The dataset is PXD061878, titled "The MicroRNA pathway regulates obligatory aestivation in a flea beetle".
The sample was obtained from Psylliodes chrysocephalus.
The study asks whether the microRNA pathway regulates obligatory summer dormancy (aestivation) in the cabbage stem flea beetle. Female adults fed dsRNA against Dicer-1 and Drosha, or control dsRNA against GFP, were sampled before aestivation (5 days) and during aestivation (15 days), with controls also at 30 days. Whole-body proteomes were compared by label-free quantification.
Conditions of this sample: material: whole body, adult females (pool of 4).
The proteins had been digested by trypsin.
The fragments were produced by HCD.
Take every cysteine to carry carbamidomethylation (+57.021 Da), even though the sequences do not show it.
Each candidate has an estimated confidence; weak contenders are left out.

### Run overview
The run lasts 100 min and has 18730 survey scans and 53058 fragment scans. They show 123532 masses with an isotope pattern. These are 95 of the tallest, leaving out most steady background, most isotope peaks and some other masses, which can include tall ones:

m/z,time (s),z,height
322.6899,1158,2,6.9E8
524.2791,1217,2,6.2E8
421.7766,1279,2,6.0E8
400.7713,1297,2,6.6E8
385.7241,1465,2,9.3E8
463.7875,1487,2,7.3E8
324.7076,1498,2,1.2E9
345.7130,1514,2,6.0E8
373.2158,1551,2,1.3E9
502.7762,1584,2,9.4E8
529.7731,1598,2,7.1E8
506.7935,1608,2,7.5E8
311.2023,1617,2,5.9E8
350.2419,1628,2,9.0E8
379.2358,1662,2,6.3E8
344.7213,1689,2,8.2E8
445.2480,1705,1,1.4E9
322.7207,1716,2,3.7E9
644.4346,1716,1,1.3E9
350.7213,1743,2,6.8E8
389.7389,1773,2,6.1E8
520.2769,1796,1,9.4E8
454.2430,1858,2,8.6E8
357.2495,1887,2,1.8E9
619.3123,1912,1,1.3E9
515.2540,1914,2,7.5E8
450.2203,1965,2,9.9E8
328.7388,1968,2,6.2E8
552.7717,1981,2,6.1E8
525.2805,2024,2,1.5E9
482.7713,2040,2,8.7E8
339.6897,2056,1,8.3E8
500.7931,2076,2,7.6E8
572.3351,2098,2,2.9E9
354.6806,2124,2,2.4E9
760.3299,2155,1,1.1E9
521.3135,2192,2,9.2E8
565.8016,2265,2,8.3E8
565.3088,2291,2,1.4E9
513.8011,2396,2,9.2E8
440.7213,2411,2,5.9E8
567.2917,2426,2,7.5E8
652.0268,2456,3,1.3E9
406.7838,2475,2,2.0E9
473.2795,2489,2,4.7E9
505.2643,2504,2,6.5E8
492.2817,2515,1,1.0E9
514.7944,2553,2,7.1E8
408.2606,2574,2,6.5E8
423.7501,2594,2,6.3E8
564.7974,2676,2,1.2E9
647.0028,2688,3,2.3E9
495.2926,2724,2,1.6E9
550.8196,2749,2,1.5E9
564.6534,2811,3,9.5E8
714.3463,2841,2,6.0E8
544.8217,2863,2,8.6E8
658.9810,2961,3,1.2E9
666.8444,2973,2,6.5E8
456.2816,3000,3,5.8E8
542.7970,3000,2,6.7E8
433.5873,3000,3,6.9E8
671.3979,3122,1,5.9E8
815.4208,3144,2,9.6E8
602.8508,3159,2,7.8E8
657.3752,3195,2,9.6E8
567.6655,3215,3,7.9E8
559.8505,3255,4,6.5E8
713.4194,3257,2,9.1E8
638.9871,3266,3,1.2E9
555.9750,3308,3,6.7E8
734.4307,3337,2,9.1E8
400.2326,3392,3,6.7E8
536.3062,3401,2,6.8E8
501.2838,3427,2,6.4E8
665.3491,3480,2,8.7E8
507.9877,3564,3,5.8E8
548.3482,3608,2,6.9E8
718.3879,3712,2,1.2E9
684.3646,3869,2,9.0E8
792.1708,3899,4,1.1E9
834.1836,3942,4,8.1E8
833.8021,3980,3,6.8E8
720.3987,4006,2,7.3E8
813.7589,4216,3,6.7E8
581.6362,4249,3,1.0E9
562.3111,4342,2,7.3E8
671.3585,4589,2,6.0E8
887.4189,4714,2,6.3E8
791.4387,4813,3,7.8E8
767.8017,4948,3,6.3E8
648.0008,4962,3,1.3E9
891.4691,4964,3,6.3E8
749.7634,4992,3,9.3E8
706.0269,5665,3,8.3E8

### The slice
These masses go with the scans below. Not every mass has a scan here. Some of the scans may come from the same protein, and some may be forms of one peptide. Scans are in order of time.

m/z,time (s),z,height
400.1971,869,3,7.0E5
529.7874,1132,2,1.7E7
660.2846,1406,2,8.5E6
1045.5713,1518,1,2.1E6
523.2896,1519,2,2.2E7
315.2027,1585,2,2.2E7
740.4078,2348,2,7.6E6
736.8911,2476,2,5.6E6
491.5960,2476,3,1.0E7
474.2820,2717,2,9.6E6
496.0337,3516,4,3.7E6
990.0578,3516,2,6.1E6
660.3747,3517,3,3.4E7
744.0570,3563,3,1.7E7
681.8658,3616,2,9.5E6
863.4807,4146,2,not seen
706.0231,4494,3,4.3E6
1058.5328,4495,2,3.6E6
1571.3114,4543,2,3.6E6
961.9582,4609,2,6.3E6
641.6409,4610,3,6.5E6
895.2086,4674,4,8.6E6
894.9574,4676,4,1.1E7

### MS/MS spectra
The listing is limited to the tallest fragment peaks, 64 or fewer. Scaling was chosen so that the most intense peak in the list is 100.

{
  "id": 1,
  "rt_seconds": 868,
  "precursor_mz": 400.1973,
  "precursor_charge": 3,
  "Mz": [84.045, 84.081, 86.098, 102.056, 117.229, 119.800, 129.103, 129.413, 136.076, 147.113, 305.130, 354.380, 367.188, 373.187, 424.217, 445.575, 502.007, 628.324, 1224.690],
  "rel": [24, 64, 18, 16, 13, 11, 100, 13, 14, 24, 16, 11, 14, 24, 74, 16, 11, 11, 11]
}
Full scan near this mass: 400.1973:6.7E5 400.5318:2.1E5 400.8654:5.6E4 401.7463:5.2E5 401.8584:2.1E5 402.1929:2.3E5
Peak labels: no assignments
Peptide: unassigned

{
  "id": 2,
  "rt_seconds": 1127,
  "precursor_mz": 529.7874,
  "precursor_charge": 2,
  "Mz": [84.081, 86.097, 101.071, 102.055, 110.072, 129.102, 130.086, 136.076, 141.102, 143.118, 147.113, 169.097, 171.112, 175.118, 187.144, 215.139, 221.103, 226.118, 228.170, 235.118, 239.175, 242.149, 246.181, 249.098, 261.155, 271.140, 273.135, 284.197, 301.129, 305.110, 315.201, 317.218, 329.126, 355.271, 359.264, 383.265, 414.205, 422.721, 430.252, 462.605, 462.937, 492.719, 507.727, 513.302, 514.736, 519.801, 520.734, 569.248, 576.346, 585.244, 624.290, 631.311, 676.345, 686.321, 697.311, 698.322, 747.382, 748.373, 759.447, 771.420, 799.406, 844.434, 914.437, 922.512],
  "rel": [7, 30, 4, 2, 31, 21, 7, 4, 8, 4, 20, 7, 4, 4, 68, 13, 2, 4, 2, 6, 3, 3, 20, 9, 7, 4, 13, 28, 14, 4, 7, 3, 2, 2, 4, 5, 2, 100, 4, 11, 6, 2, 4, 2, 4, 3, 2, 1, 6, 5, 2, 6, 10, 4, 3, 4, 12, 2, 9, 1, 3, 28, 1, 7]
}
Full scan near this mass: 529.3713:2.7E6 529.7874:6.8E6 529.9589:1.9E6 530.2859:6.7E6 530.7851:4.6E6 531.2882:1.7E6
Peak labels: [(147.113, "y1 +K"), (676.345, "y5"), (747.382, "y6 +A"), (844.434, "y7 +P"), (422.721, "y7++"), (215.139, "b2 +TI"), (129.102, "y1-H2O"), (130.086, "y1-NH3"), (414.205, "y7-NH3++"), (187.144, "a2"), (284.197, "a3"), (141.102, "PA-CO internal"), (169.097, "PA internal"), (242.149, "QL internal"), (329.126, "PAC internal"), (585.244, "PACQQ internal"), (84.081, "imm. K-NH3"), (86.097, "imm. L/I"), (101.071, "imm. Q")]
Peptide: TIPACQQLK (leaning, 65%); none of these (doubtful, 35%)
From: Uncharacterized protein (PSYICH_LOCUS2679, A0A9P0CFR0), if the peptide is right

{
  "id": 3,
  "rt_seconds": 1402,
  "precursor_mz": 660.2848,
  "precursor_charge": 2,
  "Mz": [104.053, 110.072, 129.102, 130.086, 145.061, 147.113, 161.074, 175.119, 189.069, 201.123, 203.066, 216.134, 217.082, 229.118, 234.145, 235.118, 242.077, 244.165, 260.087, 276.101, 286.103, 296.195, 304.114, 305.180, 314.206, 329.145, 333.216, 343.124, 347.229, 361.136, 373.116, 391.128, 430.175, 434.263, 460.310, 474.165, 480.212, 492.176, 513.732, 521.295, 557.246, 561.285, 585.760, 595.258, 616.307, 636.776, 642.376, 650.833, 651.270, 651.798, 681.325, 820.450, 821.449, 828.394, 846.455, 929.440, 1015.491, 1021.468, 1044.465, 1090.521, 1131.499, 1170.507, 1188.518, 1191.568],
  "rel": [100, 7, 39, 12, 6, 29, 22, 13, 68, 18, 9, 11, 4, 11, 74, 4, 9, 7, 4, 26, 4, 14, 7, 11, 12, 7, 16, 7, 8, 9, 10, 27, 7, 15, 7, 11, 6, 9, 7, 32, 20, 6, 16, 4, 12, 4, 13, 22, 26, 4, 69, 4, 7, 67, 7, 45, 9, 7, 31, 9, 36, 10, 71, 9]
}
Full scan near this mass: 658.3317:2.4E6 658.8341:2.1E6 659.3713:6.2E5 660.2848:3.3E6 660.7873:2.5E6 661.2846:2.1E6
Peak labels: [(147.113, "y1 +K"), (234.145, "y2 +S"), (333.216, "y3 +V"), (434.263, "y4 +T"), (521.295, "y5 +S"), (681.325, "y6 +C"), (828.394, "y7 +F"), (929.440, "y8 +T"), (1044.465, "y9 +D"), (1131.499, "y10 +S"), (1188.518, "y11 +G"), (189.069, "b2 +MG"), (276.101, "b3 +S"), (391.128, "b4 +D"), (492.176, "b5 +T"), (129.102, "y1-H2O"), (130.086, "y1-NH3"), (216.134, "y2-H2O"), (513.732, "y9-H2O++"), (557.246, "y10-H2O++"), (1170.507, "y11-H2O"), (585.760, "y11-H2O++"), (373.116, "b4-H2O"), (474.165, "b5-H2O"), (161.074, "a2"), (145.061, "GS internal"), (201.123, "TV internal"), (203.066, "SD internal"), (217.082, "DT internal"), (242.077, "GSD-H2O internal"), (260.087, "GSD internal"), (286.103, "SDT-H2O internal"), (304.114, "SDT internal"), (361.136, "GSDT internal"), (104.053, "imm. M")]
Peptide: MGSDTFCSTVSK (confident, 99%)
From: Uncharacterized protein (PSYICH_LOCUS2679, A0A9P0CFR0)

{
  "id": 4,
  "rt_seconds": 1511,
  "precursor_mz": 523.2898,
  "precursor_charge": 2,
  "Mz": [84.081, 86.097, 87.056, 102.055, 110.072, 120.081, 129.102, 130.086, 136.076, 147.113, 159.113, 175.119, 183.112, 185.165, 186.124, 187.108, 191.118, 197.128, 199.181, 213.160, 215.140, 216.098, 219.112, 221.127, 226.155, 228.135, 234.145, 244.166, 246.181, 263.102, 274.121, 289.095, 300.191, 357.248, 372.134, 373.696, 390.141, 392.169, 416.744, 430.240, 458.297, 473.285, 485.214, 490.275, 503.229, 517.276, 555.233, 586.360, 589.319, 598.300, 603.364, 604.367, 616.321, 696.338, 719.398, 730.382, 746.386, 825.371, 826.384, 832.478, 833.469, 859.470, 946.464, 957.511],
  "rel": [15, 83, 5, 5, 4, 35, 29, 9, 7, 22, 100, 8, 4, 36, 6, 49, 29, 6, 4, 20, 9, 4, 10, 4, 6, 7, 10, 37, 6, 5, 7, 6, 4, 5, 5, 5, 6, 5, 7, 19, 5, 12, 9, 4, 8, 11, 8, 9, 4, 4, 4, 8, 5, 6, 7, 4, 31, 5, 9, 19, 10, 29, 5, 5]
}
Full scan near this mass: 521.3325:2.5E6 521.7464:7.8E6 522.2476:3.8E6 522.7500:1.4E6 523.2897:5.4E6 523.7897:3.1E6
Peak labels: [(147.113, "y1 +K"), (244.166, "y2 +P"), (357.248, "y3 +L"), (458.297, "y4 +T"), (586.360, "y5 +Q"), (746.386, "y6 +C"), (373.696, "y6++"), (859.470, "y7 +I"), (430.240, "y7++"), (187.108, "b2 +SV"), (300.191, "b3 +I"), (129.102, "y1-H2O"), (130.086, "y1-NH3"), (226.155, "y2-H2O"), (159.113, "a2"), (185.165, "VI-CO internal"), (197.128, "TL-H2O internal"), (213.160, "VI internal"), (215.140, "TL internal"), (274.121, "IC internal"), (289.095, "CQ internal"), (372.134, "CQT-H2O internal"), (390.141, "CQT internal"), (503.229, "ICQT internal"), (84.081, "imm. K-NH3"), (86.097, "imm. L/I")]
Peptide: SVICQTLPK (confident, 99%)
From: Uncharacterized protein (PSYICH_LOCUS2679, A0A9P0CFR0)

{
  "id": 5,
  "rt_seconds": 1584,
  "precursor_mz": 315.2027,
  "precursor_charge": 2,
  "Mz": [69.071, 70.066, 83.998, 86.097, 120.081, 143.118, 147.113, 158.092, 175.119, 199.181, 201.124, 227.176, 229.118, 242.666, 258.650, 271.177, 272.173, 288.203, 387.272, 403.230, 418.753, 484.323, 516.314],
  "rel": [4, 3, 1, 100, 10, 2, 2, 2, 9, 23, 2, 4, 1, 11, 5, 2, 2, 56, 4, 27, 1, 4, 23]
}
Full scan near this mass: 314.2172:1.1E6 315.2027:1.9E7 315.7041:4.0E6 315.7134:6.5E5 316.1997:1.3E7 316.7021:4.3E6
Peak labels: no assignments
Peptide: none found

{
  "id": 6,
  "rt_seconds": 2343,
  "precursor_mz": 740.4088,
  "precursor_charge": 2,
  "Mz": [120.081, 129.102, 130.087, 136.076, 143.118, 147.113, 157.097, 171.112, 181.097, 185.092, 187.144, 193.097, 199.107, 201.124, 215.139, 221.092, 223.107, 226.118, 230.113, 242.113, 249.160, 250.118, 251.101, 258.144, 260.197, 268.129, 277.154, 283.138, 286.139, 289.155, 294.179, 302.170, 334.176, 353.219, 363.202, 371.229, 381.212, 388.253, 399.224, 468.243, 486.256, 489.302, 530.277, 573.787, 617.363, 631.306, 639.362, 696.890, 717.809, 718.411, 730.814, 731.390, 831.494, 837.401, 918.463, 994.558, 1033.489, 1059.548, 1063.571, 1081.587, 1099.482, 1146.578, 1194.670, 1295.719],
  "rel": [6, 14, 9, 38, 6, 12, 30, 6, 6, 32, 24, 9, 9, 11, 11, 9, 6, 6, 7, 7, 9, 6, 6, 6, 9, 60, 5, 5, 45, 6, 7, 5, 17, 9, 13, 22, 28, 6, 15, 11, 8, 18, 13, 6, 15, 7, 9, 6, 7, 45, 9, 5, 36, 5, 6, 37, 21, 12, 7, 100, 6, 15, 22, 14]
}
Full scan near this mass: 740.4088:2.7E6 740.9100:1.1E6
Peak labels: [(147.113, "y1 +K"), (260.197, "y2 +I"), (388.253, "y3 +Q"), (489.302, "y4 +T"), (617.363, "y5 +Q"), (718.411, "y6 +T"), (831.494, "y7 +I"), (994.558, "y8 +Y"), (1081.587, "y9 +S"), (1194.670, "y10 +I"), (1295.719, "y11 +T"), (696.890, "y12++ +P"), (185.092, "b2 +SP"), (286.139, "b3 +T"), (399.224, "b4 +I"), (486.256, "b5 +S"), (129.102, "y1-H2O"), (130.087, "y1-NH3"), (371.229, "y3-NH3"), (1063.571, "y9-H2O"), (639.362, "y11-H2O++"), (268.129, "b3-H2O"), (381.212, "b4-H2O"), (468.243, "b5-H2O"), (631.306, "b6-H2O"), (157.097, "a2"), (258.144, "a3"), (171.112, "PT-CO internal"), (181.097, "PT-H2O internal"), (187.144, "TI-CO internal"), (199.107, "PT internal"), (201.124, "IS internal"), (215.139, "TI internal"), (223.107, "SY-CO internal"), (230.113, "TQ internal"), (249.160, "YI-CO internal"), (251.101, "SY internal"), (277.154, "YI internal"), (302.170, "TIS internal"), (136.076, "imm. Y")]
Peptide: SPTISYITQTQIK (confident, 99%)
From: Ig-like domain-containing protein (PSYICH_LOCUS9488, A0A9P0GG05)

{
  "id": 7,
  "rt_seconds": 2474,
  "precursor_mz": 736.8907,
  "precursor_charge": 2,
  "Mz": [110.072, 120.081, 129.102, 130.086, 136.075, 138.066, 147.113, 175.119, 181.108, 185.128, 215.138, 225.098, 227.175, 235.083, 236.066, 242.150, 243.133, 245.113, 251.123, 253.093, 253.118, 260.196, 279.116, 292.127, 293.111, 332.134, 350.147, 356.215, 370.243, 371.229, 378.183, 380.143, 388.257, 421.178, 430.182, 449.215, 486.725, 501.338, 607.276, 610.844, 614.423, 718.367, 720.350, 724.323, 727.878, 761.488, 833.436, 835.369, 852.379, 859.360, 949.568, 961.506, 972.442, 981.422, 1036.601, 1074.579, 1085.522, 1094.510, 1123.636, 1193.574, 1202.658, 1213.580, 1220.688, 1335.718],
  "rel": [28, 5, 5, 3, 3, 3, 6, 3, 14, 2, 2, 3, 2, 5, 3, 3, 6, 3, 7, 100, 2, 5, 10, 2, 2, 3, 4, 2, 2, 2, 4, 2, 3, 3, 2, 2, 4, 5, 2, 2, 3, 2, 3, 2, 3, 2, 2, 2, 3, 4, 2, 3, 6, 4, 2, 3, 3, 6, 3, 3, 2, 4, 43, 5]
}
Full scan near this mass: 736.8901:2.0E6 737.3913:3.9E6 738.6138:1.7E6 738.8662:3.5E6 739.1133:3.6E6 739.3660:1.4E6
Peak labels: [(147.113, "y1 +K"), (260.196, "y2 +I"), (388.257, "y3 +Q"), (501.338, "y4 +L"), (614.423, "y5 +L"), (761.488, "y6 +F"), (949.568, "y8 +ST"), (1036.601, "y9 +S"), (1123.636, "y10 +S"), (1220.688, "y11 +P"), (610.844, "y11++"), (1335.718, "y12 +D"), (253.093, "b2 +HD"), (350.147, "b3 +P"), (859.360, "b8"), (430.182, "b8++"), (972.442, "b9 +L"), (486.725, "b9++"), (1085.522, "b10 +L"), (1213.580, "b11 +Q"), (129.102, "y1-H2O"), (130.086, "y1-NH3"), (370.243, "y3-H2O"), (371.229, "y3-NH3"), (235.083, "b2-H2O"), (332.134, "b3-H2O"), (421.178, "b8-H2O++"), (225.098, "a2"), (727.878, "precursor-H2O++"), (227.175, "LL internal"), (242.150, "LQ internal"), (607.276, "PSSSTF internal"), (110.072, "imm. H"), (120.081, "imm. F")]
Peptide: HDPSSSTFLLQIK (confident, 99%)
From: Ig-like domain-containing protein (PSYICH_LOCUS9488, A0A9P0GG05)

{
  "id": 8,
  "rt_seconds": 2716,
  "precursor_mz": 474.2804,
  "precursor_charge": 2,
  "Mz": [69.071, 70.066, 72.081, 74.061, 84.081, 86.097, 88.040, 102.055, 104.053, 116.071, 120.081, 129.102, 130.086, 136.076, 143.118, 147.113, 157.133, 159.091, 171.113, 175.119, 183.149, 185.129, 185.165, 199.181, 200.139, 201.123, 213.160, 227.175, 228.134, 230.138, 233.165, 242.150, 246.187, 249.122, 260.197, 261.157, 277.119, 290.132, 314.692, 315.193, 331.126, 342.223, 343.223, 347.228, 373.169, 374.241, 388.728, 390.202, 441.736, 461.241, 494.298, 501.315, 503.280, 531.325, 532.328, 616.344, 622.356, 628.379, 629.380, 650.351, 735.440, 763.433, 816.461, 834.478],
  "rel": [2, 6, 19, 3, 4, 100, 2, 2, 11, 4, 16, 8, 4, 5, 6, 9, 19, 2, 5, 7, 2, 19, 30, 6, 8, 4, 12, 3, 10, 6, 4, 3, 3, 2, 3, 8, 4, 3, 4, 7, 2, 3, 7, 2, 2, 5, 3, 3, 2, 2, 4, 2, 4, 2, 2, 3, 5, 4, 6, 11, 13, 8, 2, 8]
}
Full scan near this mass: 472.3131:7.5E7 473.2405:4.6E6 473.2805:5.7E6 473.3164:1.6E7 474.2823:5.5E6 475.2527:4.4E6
Peak labels: [(147.113, "y1 +K"), (261.157, "y2 +N"), (374.241, "y3 +L"), (503.280, "y4 +E"), (650.351, "y5 +F"), (763.433, "y6 +I"), (834.478, "y7 +A"), (185.129, "b2 +IA"), (129.102, "y1-H2O"), (130.086, "y1-NH3"), (816.461, "y7-H2O"), (157.133, "a2"), (200.139, "LN-CO internal"), (228.134, "LN internal"), (249.122, "FE-CO internal"), (277.119, "FE internal"), (390.202, "IFE internal"), (461.241, "AIFE internal"), (84.081, "imm. K-NH3"), (86.097, "imm. L/I"), (102.055, "imm. E"), (120.081, "imm. F")]
Peptide: IAIFELNK (confident, 99%)
From: Coronin (PSYICH_LOCUS5227, A0A9P0CIG9)

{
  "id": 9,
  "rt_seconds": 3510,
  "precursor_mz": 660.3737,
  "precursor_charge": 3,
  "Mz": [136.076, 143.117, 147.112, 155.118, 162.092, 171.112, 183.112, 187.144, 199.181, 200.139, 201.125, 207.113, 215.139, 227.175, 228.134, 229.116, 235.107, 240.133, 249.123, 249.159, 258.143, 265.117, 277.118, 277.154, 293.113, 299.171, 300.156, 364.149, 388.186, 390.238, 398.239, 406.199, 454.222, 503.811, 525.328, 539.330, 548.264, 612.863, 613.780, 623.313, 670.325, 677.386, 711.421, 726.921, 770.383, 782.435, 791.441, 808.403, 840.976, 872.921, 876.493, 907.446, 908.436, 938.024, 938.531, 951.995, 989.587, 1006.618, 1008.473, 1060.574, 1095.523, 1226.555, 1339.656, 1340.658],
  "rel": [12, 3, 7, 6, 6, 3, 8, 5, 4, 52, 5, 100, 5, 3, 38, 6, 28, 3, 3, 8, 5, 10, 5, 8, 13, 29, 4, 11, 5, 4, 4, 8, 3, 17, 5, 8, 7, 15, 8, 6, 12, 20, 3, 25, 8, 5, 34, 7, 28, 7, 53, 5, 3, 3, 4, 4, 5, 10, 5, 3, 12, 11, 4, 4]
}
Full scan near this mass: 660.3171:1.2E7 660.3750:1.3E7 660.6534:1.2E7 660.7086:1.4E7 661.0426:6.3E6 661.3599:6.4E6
Peak labels: [(525.328, "y4"), (711.421, "y6 +SV"), (1006.618, "y9 +PVV"), (503.811, "y9++"), (539.330, "y10++ +A"), (612.863, "y11++ +F"), (677.386, "y12++ +E"), (726.921, "y13++ +V"), (791.441, "y14++ +E"), (840.976, "y15++ +V"), (876.493, "y16++ +A"), (228.134, "b2 +NI"), (299.171, "b3 +A"), (398.239, "b4 +V"), (989.587, "y9-NH3"), (782.435, "y14-H2O++"), (200.139, "a2"), (143.117, "AV-CO internal"), (171.112, "AV internal"), (201.125, "VE-CO internal"), (229.116, "VE internal"), (249.123, "EF-CO internal"), (277.118, "EF internal"), (300.156, "AVE internal")]
Peptide: NIAVEVEFAPVVSVPRPR (confident, 99%)
From: Ig-like domain-containing protein (PSYICH_LOCUS9488, A0A9P0GG05)

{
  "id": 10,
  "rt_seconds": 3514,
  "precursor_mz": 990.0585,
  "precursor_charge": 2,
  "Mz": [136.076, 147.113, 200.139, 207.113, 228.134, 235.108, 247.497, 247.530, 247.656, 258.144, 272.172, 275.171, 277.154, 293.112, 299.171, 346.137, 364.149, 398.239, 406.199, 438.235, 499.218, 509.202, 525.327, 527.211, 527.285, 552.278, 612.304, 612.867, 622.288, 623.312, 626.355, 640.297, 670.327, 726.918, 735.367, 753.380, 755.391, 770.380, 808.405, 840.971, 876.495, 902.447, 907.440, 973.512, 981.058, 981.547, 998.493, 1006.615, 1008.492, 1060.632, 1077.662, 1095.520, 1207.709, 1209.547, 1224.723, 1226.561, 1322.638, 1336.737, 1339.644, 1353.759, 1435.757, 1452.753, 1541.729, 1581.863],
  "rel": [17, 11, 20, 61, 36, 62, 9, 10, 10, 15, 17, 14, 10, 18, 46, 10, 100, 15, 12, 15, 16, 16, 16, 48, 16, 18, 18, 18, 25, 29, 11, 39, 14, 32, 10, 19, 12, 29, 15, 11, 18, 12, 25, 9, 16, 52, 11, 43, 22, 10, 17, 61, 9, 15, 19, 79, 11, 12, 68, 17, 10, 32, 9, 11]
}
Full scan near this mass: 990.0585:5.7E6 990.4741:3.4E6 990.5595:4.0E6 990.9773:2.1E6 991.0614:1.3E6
The same neutral mass as scan 9, at another charge and at about the same time. Recurring here: scan 9's b3, b4, y4, y9, y11++, y13++, y15++ and y16++.
Peak labels: [(272.172, "y2 +PR"), (525.327, "y4 +PR"), (1006.615, "y9"), (1077.662, "y10 +A"), (1224.723, "y11 +F"), (612.867, "y11++"), (1353.759, "y12 +E"), (726.918, "y13++ +V"), (1581.863, "y14 +E"), (840.971, "y15++ +V"), (876.495, "y16++ +A"), (228.134, "b2 +NI"), (299.171, "b3 +A"), (398.239, "b4 +V"), (527.285, "b5 +E"), (626.355, "b6 +V"), (755.391, "b7 +E"), (902.447, "b8 +F"), (973.512, "b9 +A"), (1060.632, "y10-NH3"), (1207.709, "y11-NH3"), (1336.737, "y12-NH3"), (200.139, "a2"), (981.058, "precursor-H2O++"), (981.547, "precursor-NH3++")]
Peptide: NIAVEVEFAPVVSVPRPR (confident, 99%)
From: Ig-like domain-containing protein (PSYICH_LOCUS9488, A0A9P0GG05)

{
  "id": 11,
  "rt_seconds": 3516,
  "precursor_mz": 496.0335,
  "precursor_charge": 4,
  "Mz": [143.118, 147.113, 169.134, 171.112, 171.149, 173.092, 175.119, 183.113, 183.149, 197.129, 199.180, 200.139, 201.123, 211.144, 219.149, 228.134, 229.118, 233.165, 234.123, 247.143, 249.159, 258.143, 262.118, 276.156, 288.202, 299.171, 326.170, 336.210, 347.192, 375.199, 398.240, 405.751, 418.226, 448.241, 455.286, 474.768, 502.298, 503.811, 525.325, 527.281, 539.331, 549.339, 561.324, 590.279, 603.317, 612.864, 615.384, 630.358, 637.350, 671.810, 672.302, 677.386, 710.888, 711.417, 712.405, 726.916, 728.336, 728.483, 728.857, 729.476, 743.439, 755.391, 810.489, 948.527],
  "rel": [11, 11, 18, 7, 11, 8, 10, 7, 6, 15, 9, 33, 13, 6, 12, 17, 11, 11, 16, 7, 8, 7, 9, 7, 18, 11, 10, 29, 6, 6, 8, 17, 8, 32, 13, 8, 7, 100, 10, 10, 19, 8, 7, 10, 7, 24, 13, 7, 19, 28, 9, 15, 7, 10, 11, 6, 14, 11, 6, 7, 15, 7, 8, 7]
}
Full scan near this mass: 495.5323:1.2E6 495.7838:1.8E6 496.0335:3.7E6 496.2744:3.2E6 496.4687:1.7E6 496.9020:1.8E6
Peak labels: [(175.119, "y1 +R"), (525.325, "y4 +PRP"), (810.489, "y7 +VSV"), (405.751, "y7++"), (455.286, "y8++ +V"), (503.811, "y9++ +P"), (336.210, "y9+++"), (539.331, "y10++ +A"), (612.864, "y11++ +F"), (677.386, "y12++ +E"), (726.916, "y13++ +V"), (228.134, "b2 +NI"), (299.171, "b3 +A"), (398.240, "b4 +V"), (527.281, "b5 +E"), (755.391, "b7 +VE"), (200.139, "a2"), (143.118, "AV-CO internal"), (169.134, "PV-CO internal"), (171.112, "AV internal"), (197.129, "PV internal"), (201.123, "VE-CO internal"), (229.118, "VE internal")]
Peptide: NIAVEVEFAPVVSVPRPR via the M+2 peak (confident, 99%)
From: Ig-like domain-containing protein (PSYICH_LOCUS9488, A0A9P0GG05)

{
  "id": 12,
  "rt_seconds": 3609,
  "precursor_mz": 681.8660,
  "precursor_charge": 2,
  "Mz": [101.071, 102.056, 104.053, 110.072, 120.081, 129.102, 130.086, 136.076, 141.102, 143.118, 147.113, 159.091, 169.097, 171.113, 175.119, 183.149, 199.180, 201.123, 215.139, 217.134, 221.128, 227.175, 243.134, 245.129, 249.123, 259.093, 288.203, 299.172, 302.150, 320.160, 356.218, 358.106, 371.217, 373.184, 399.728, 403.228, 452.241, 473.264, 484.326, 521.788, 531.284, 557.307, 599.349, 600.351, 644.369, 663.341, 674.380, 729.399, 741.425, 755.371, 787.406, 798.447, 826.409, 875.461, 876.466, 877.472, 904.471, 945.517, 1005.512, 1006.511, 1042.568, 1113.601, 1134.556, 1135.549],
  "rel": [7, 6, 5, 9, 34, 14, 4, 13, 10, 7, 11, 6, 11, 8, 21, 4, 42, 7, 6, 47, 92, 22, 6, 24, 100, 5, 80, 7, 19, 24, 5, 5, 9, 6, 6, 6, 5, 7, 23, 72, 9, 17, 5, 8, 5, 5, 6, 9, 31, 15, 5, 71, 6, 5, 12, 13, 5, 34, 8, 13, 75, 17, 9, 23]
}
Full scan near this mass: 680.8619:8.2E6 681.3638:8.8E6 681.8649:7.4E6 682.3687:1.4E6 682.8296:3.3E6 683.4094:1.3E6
Peak labels: [(175.119, "y1 +R"), (288.203, "y2 +I"), (403.228, "y3 +D"), (531.284, "y4 +Q"), (644.369, "y5 +I"), (741.425, "y6 +P"), (371.217, "y6++"), (798.447, "y7 +G"), (399.728, "y7++"), (945.517, "y8 +F"), (473.264, "y8++"), (1042.568, "y9 +P"), (521.788, "y9++"), (1113.601, "y10 +A"), (557.307, "y10++"), (249.123, "b2 +TF"), (320.160, "b3 +A"), (302.150, "b3-H2O"), (221.128, "a2"), (141.102, "AP-CO internal"), (169.097, "AP internal"), (217.134, "PF-CO internal"), (245.129, "PF internal"), (373.184, "APFG internal"), (101.071, "imm. Q"), (120.081, "imm. F")]
Peptide: TFAPFGPIQDIR via the M+1 peak (confident, 99%)
From: RRM domain-containing protein (PSYICH_LOCUS11147, A0A9P0GH15)

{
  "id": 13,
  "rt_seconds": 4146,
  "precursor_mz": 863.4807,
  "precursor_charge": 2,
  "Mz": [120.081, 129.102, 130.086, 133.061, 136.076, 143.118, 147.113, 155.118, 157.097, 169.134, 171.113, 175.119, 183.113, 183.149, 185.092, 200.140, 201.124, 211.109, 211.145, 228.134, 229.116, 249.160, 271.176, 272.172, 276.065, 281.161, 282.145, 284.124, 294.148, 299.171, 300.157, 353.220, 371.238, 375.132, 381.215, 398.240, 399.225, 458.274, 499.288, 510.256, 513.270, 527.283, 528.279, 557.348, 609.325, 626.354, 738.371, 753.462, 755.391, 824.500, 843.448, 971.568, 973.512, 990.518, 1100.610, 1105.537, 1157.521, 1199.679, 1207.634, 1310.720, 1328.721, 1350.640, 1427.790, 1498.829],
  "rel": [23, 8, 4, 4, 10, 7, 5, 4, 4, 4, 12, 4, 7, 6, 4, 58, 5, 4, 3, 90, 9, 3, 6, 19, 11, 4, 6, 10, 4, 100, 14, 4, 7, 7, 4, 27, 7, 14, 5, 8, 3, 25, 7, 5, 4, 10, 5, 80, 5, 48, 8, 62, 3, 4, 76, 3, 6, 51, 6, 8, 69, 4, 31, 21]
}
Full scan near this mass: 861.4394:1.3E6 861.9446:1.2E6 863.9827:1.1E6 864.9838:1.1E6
Against scan 9, the neutral mass is about 253.15 Da lighter. Shared peaks include that scan's b2, b3 and b4. Shifted by that mass: that scan's y4 to 272.172 (y2 here), y6 to 458.274 (y4 here), y9 to 753.462 (y7 here).
Peak labels: [(175.119, "y1 +R"), (272.172, "y2 +P"), (371.238, "y3 +V"), (458.274, "y4 +S"), (753.462, "y7 +PVV"), (824.500, "y8 +A"), (971.568, "y9 +F"), (1100.610, "y10 +E"), (1199.679, "y11 +V"), (1328.721, "y12 +E"), (1427.790, "y13 +V"), (1498.829, "y14 +A"), (228.134, "b2 +NI"), (299.171, "b3 +A"), (398.240, "b4 +V"), (527.283, "b5 +E"), (626.354, "b6 +V"), (755.391, "b7 +E"), (1310.720, "y12-H2O"), (211.109, "b2-NH3"), (281.161, "b3-H2O"), (282.145, "b3-NH3"), (381.215, "b4-NH3"), (510.256, "b5-NH3"), (609.325, "b6-NH3"), (738.371, "b7-NH3"), (200.140, "a2"), (271.176, "a3"), (499.288, "a5"), (143.118, "AV-CO internal"), (171.113, "AV internal"), (201.124, "VE-CO internal"), (229.116, "VE internal"), (300.157, "AVE internal"), (399.225, "AVEV internal"), (120.081, "imm. F")]
Peptide: NIAVEVEFAPVVSVPR (confident, 99%)
From: Ig-like domain-containing protein (PSYICH_LOCUS9488, A0A9P0GG05)

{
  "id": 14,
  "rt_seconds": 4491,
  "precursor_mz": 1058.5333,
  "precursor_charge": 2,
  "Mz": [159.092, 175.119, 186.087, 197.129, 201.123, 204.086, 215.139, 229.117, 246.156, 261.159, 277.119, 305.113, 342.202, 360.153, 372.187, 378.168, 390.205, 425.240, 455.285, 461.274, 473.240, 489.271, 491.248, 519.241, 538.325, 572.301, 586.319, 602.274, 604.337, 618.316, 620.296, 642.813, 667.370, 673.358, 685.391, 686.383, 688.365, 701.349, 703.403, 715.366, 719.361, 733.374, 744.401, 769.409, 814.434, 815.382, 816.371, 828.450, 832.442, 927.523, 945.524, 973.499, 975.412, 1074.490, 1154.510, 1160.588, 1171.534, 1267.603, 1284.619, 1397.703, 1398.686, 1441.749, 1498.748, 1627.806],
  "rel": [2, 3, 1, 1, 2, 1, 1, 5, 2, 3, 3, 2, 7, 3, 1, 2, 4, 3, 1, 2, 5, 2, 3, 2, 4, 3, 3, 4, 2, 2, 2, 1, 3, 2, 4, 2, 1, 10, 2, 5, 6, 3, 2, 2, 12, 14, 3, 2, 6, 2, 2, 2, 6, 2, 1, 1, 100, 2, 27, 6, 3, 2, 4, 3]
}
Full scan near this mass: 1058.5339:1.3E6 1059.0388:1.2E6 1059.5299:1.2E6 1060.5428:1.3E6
Peak labels: [(175.119, "y1 +R"), (246.156, "y2 +A"), (815.382, "y8"), (975.412, "y9 +C"), (1074.490, "y10 +V"), (1171.534, "y11 +P"), (1284.619, "y12 +I"), (642.813, "y12++"), (1397.703, "y13 +I"), (1498.748, "y14 +T"), (1627.806, "y15 +E"), (229.117, "b2 +VE"), (342.202, "b3 +L"), (489.271, "b4 +F"), (618.316, "b5 +E"), (719.361, "b6 +T"), (832.442, "b7 +I"), (945.524, "b8 +I"), (1154.510, "y11-NH3"), (1267.603, "y12-NH3"), (701.349, "b6-H2O"), (814.434, "b7-H2O"), (927.523, "b8-H2O"), (201.123, "a2"), (461.274, "a4"), (197.129, "PV internal"), (215.139, "TI internal"), (261.159, "LF internal"), (277.119, "FE internal"), (360.153, "FET-H2O internal"), (378.168, "FET internal"), (390.205, "ELF internal"), (491.248, "LFET internal"), (519.241, "ELFE internal")]
Peptide: VELFETIIPVCPPACGSAR (confident, 99%)
From: Ig-like domain-containing protein (PSYICH_LOCUS9488, A0A9P0GG05)

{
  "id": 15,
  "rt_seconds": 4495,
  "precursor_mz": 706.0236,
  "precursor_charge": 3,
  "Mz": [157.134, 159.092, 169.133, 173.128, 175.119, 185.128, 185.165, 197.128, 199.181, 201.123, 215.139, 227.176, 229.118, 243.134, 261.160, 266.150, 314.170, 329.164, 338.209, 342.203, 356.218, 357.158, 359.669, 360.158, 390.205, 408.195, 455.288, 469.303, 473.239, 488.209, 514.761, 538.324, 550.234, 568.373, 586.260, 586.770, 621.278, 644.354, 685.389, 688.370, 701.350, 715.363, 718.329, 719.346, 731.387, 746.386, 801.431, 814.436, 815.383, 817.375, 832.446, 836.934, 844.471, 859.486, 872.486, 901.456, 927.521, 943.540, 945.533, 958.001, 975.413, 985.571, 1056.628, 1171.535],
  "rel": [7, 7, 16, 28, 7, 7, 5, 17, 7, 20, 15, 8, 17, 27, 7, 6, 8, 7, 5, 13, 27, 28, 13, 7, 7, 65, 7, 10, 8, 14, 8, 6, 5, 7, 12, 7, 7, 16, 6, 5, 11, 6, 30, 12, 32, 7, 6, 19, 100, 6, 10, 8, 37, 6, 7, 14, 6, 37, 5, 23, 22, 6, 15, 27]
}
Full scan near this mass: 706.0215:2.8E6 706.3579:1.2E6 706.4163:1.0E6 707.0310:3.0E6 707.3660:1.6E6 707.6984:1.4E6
Same neutral mass as scan 14, at another charge and at about the same time. The peaks in common include that scan's b2, b3, b7, b8, y1, y8, y9 and y11.
Peak labels: [(175.119, "y1 +R"), (621.278, "y6"), (718.329, "y7 +P"), (359.669, "y7++"), (815.383, "y8 +P"), (408.195, "y8++"), (975.413, "y9 +C"), (488.209, "y9++"), (1171.535, "y11 +PV"), (229.118, "b2 +VE"), (342.203, "b3 +L"), (832.446, "b7"), (945.533, "b8 +I"), (701.350, "b6-H2O"), (814.436, "b7-H2O"), (927.521, "b8-H2O"), (201.123, "a2"), (169.133, "PV-CO internal"), (197.128, "PV internal"), (199.181, "II-CO internal"), (215.139, "TI internal"), (227.176, "II internal"), (243.134, "EL internal"), (261.160, "LF internal"), (266.150, "PPA internal"), (357.158, "PVC internal"), (390.205, "ELF internal")]
Peptide: VELFETIIPVCPPACGSAR (confident, 99%)
From: Ig-like domain-containing protein (PSYICH_LOCUS9488, A0A9P0GG05)

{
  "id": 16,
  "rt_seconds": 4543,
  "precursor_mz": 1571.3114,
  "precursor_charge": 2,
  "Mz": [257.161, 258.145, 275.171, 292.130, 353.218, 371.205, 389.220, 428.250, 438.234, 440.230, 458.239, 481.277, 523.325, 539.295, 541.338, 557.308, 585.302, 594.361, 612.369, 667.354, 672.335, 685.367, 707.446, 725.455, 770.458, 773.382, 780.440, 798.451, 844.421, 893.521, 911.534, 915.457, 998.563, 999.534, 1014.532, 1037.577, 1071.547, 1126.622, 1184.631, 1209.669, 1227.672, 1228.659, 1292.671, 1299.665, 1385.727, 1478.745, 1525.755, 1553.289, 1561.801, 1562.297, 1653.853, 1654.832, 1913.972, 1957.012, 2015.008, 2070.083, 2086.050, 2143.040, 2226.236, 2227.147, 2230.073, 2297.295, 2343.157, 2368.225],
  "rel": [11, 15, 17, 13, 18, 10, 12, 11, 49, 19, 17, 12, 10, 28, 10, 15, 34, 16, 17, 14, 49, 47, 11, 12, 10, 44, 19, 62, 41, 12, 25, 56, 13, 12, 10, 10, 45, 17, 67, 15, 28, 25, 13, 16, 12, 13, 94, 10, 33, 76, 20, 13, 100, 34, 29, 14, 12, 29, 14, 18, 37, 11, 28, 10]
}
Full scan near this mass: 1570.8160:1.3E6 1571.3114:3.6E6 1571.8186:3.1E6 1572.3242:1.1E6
Peak labels: no assignments
Peptide: none found

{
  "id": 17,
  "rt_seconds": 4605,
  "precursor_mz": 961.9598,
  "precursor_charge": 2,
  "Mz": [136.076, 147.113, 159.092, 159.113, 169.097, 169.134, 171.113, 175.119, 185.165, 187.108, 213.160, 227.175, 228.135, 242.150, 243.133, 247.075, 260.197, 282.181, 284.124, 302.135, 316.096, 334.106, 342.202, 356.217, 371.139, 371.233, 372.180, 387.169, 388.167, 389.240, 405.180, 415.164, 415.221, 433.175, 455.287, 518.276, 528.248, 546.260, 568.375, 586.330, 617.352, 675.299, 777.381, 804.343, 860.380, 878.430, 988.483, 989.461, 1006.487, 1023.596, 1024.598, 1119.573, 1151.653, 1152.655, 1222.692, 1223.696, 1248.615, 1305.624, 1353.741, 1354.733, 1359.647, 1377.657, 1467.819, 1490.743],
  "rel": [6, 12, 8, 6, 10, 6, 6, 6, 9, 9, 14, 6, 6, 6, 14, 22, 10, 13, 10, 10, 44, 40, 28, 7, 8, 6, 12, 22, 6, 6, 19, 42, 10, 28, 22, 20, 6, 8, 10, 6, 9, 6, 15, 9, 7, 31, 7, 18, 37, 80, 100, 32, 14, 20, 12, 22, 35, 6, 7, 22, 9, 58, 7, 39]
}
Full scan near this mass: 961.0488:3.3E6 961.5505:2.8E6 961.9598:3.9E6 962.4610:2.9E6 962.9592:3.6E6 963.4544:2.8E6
Peak labels: [(147.113, "y1 +K"), (260.197, "y2 +I"), (389.240, "y3 +E"), (617.352, "y5 +VE"), (777.381, "y6 +C"), (878.430, "y7 +T"), (1006.487, "y8 +Q"), (1119.573, "y9 +I"), (1248.615, "y10 +E"), (1377.657, "y11 +E"), (1490.743, "y12 +I"), (247.075, "b2 +MD"), (334.106, "b3 +S"), (433.175, "b4 +V"), (546.260, "b5 +I"), (675.299, "b6 +E"), (804.343, "b7 +E"), (371.233, "y3-H2O"), (988.483, "y8-H2O"), (989.461, "y8-NH3"), (1359.647, "y11-H2O"), (316.096, "b3-H2O"), (415.164, "b4-H2O"), (528.248, "b5-H2O"), (405.180, "a4"), (159.113, "SV-CO internal"), (169.097, "SV-H2O internal"), (185.165, "VI-CO internal"), (187.108, "SV internal"), (213.160, "VI internal"), (242.150, "IQ internal"), (243.133, "IE internal"), (284.124, "DSV-H2O internal"), (302.135, "DSV internal"), (342.202, "VIE internal"), (415.221, "DSVI internal")]
Peptide: MDSVIEEIQTCVEEIK (confident, 99%)
From: Uncharacterized protein (PSYICH_LOCUS2679, A0A9P0CFR0)

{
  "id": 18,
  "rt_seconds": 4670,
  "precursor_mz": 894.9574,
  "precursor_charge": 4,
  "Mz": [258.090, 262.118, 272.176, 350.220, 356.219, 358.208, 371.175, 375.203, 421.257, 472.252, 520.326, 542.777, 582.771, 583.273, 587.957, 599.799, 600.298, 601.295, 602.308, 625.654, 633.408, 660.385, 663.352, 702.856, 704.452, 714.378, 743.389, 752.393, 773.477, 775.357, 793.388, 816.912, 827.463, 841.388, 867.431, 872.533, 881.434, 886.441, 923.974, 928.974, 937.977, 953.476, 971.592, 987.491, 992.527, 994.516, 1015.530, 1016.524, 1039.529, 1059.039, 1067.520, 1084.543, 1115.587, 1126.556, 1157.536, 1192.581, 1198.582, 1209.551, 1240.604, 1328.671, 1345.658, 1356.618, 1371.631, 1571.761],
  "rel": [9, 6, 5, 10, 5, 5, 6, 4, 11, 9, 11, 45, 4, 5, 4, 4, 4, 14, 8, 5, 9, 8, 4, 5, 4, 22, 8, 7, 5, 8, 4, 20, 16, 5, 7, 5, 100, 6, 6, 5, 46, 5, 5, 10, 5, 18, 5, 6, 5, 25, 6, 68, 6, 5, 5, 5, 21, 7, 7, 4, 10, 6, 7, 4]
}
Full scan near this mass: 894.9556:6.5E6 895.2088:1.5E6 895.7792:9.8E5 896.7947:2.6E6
Peak labels: [(358.208, "y3 +NPK"), (472.252, "y4 +N"), (601.295, "y5 +E"), (714.378, "y6 +I"), (827.463, "y7 +I"), (987.491, "y8 +C"), (1084.543, "y9 +P"), (542.777, "y9++"), (1198.582, "y10 +N"), (599.799, "y10++"), (1345.658, "y11 +F"), (350.220, "b3 +VIH"), (421.257, "b4 +A"), (520.326, "b5 +V"), (633.408, "b6 +I"), (704.452, "b7 +A"), (702.856, "b13++"), (752.393, "b14++ +V"), (816.912, "b15++ +E"), (881.434, "b16++ +E"), (587.957, "b16+++"), (937.977, "b17++ +I"), (625.654, "b17+++"), (994.516, "b18++ +L"), (663.352, "b18+++"), (1059.039, "b19++ +E"), (1115.587, "b20++ +L"), (1067.520, "y9-NH3"), (600.298, "b11-NH3++"), (743.389, "b14-H2O++"), (928.974, "b17-H2O++"), (258.090, "PC internal"), (262.118, "FN internal"), (356.219, "EIL internal"), (371.175, "PCI internal"), (375.203, "LFN internal")]
Peptide: VIHAVIAQSCHSTVEEILELFNPCIIENNPK via the M+2 peak (confident, 99%)
From: Uncharacterized protein (PSYICH_LOCUS2679, A0A9P0CFR0)

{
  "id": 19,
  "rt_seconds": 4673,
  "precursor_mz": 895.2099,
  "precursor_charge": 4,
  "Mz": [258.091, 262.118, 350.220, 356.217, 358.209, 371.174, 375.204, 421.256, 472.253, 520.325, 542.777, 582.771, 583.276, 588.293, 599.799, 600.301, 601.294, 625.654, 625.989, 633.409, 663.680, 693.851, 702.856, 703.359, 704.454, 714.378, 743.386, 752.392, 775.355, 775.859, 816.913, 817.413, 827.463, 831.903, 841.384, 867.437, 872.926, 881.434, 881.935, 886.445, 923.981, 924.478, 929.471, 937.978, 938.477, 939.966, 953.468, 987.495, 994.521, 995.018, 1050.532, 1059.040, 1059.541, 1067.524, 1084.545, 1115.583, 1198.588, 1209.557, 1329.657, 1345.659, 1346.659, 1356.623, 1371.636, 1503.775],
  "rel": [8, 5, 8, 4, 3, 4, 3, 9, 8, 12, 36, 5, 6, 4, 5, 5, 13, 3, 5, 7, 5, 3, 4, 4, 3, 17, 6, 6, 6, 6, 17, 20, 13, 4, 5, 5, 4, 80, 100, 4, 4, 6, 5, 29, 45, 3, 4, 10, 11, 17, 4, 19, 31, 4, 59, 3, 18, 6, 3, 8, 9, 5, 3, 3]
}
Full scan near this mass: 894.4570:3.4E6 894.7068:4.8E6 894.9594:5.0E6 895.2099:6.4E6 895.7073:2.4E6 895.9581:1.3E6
Peak labels: [(358.209, "y3 +NPK"), (472.253, "y4 +N"), (601.294, "y5 +E"), (714.378, "y6 +I"), (827.463, "y7 +I"), (987.495, "y8 +C"), (1084.545, "y9 +P"), (542.777, "y9++"), (1198.588, "y10 +N"), (599.799, "y10++"), (1345.659, "y11 +F"), (350.220, "b3 +VIH"), (421.256, "b4 +A"), (520.325, "b5 +V"), (633.409, "b6 +I"), (702.856, "b13++"), (1503.775, "b14 +V"), (752.392, "b14++"), (816.913, "b15++ +E"), (881.434, "b16++ +E"), (937.978, "b17++ +I"), (625.654, "b17+++"), (994.521, "b18++ +L"), (1059.040, "b19++ +E"), (1115.583, "b20++ +L"), (1067.524, "y9-NH3"), (600.301, "b11-NH3++"), (693.851, "b13-H2O++"), (743.386, "b14-H2O++"), (872.926, "b16-NH3++"), (929.471, "b17-NH3++"), (1050.532, "b19-NH3++"), (258.091, "PC internal"), (262.118, "FN internal"), (356.217, "EIL internal"), (371.174, "PCI internal"), (375.204, "LFN internal"), (625.989, "b17+++ isotope"), (703.359, "b13++ isotope"), (817.413, "b15++ isotope"), (881.935, "b16++ isotope"), (938.477, "b17++ isotope"), (995.018, "b18++ isotope"), (1059.541, "b19++ isotope"), (1346.659, "y11 isotope")]
Peptide: VIHAVIAQSCHSTVEEILELFNPCIIENNPK via the M+3 peak (confident, 99%)
From: Uncharacterized protein (PSYICH_LOCUS2679, A0A9P0CFR0)

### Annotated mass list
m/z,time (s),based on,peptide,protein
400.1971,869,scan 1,not assigned,-
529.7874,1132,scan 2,TIPACQQLK (uncertain),"Uncharacterized protein (A0A9P0CFR0), if the peptide is right"
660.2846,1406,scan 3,MGSDTFCSTVSK,Uncharacterized protein (A0A9P0CFR0)
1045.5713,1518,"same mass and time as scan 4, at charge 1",SVICQTLPK,Uncharacterized protein (A0A9P0CFR0)
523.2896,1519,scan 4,SVICQTLPK,Uncharacterized protein (A0A9P0CFR0)
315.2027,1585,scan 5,not assigned,-
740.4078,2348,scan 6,SPTISYITQTQIK,Ig-like domain-containing protein (A0A9P0GG05)
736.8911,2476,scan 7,HDPSSSTFLLQIK,Ig-like domain-containing protein (A0A9P0GG05)
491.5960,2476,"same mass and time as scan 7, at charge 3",HDPSSSTFLLQIK,Ig-like domain-containing protein (A0A9P0GG05)
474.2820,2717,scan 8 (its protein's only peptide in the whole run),IAIFELNK,Coronin (A0A9P0CIG9) (rests on one peptide)
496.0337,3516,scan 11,NIAVEVEFAPVVSVPRPR via the M+2 peak,Ig-like domain-containing protein (A0A9P0GG05)
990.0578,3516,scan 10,NIAVEVEFAPVVSVPRPR,Ig-like domain-containing protein (A0A9P0GG05)
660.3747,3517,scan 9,NIAVEVEFAPVVSVPRPR,Ig-like domain-containing protein (A0A9P0GG05)
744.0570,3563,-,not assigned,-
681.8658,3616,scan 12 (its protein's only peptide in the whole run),TFAPFGPIQDIR via the M+1 peak,RRM domain-containing protein (A0A9P0GH15) (rests on one peptide)
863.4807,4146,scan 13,NIAVEVEFAPVVSVPR,Ig-like domain-containing protein (A0A9P0GG05)
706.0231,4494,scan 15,VELFETIIPVCPPACGSAR,Ig-like domain-containing protein (A0A9P0GG05)
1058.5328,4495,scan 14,VELFETIIPVCPPACGSAR,Ig-like domain-containing protein (A0A9P0GG05)
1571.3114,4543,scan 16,not assigned,-
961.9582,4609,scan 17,MDSVIEEIQTCVEEIK,Uncharacterized protein (A0A9P0CFR0)
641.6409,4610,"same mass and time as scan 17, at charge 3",MDSVIEEIQTCVEEIK,Uncharacterized protein (A0A9P0CFR0)
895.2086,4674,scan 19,VIHAVIAQSCHSTVEEILELFNPCIIENNPK via the M+3 peak,Uncharacterized protein (A0A9P0CFR0)
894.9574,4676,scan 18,VIHAVIAQSCHSTVEEILELFNPCIIENNPK via the M+2 peak,Uncharacterized protein (A0A9P0CFR0)

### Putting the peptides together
- Scans 3, 4, 17, 18 and 19: 4 peptides of Uncharacterized protein (PSYICH_LOCUS2679, A0A9P0CFR0). These scans cover residues 76-103, 134-164 and 187-195 of its 238 residues. Scan 2 may belong here too.
- Scans 6, 7, 9, 10, 11, 13, 14 and 15: 5 peptides of Ig-like domain-containing protein (PSYICH_LOCUS9488, A0A9P0GG05). These scans cover residues 23-35, 88-100, 216-233 and 315-333 of its 363 residues.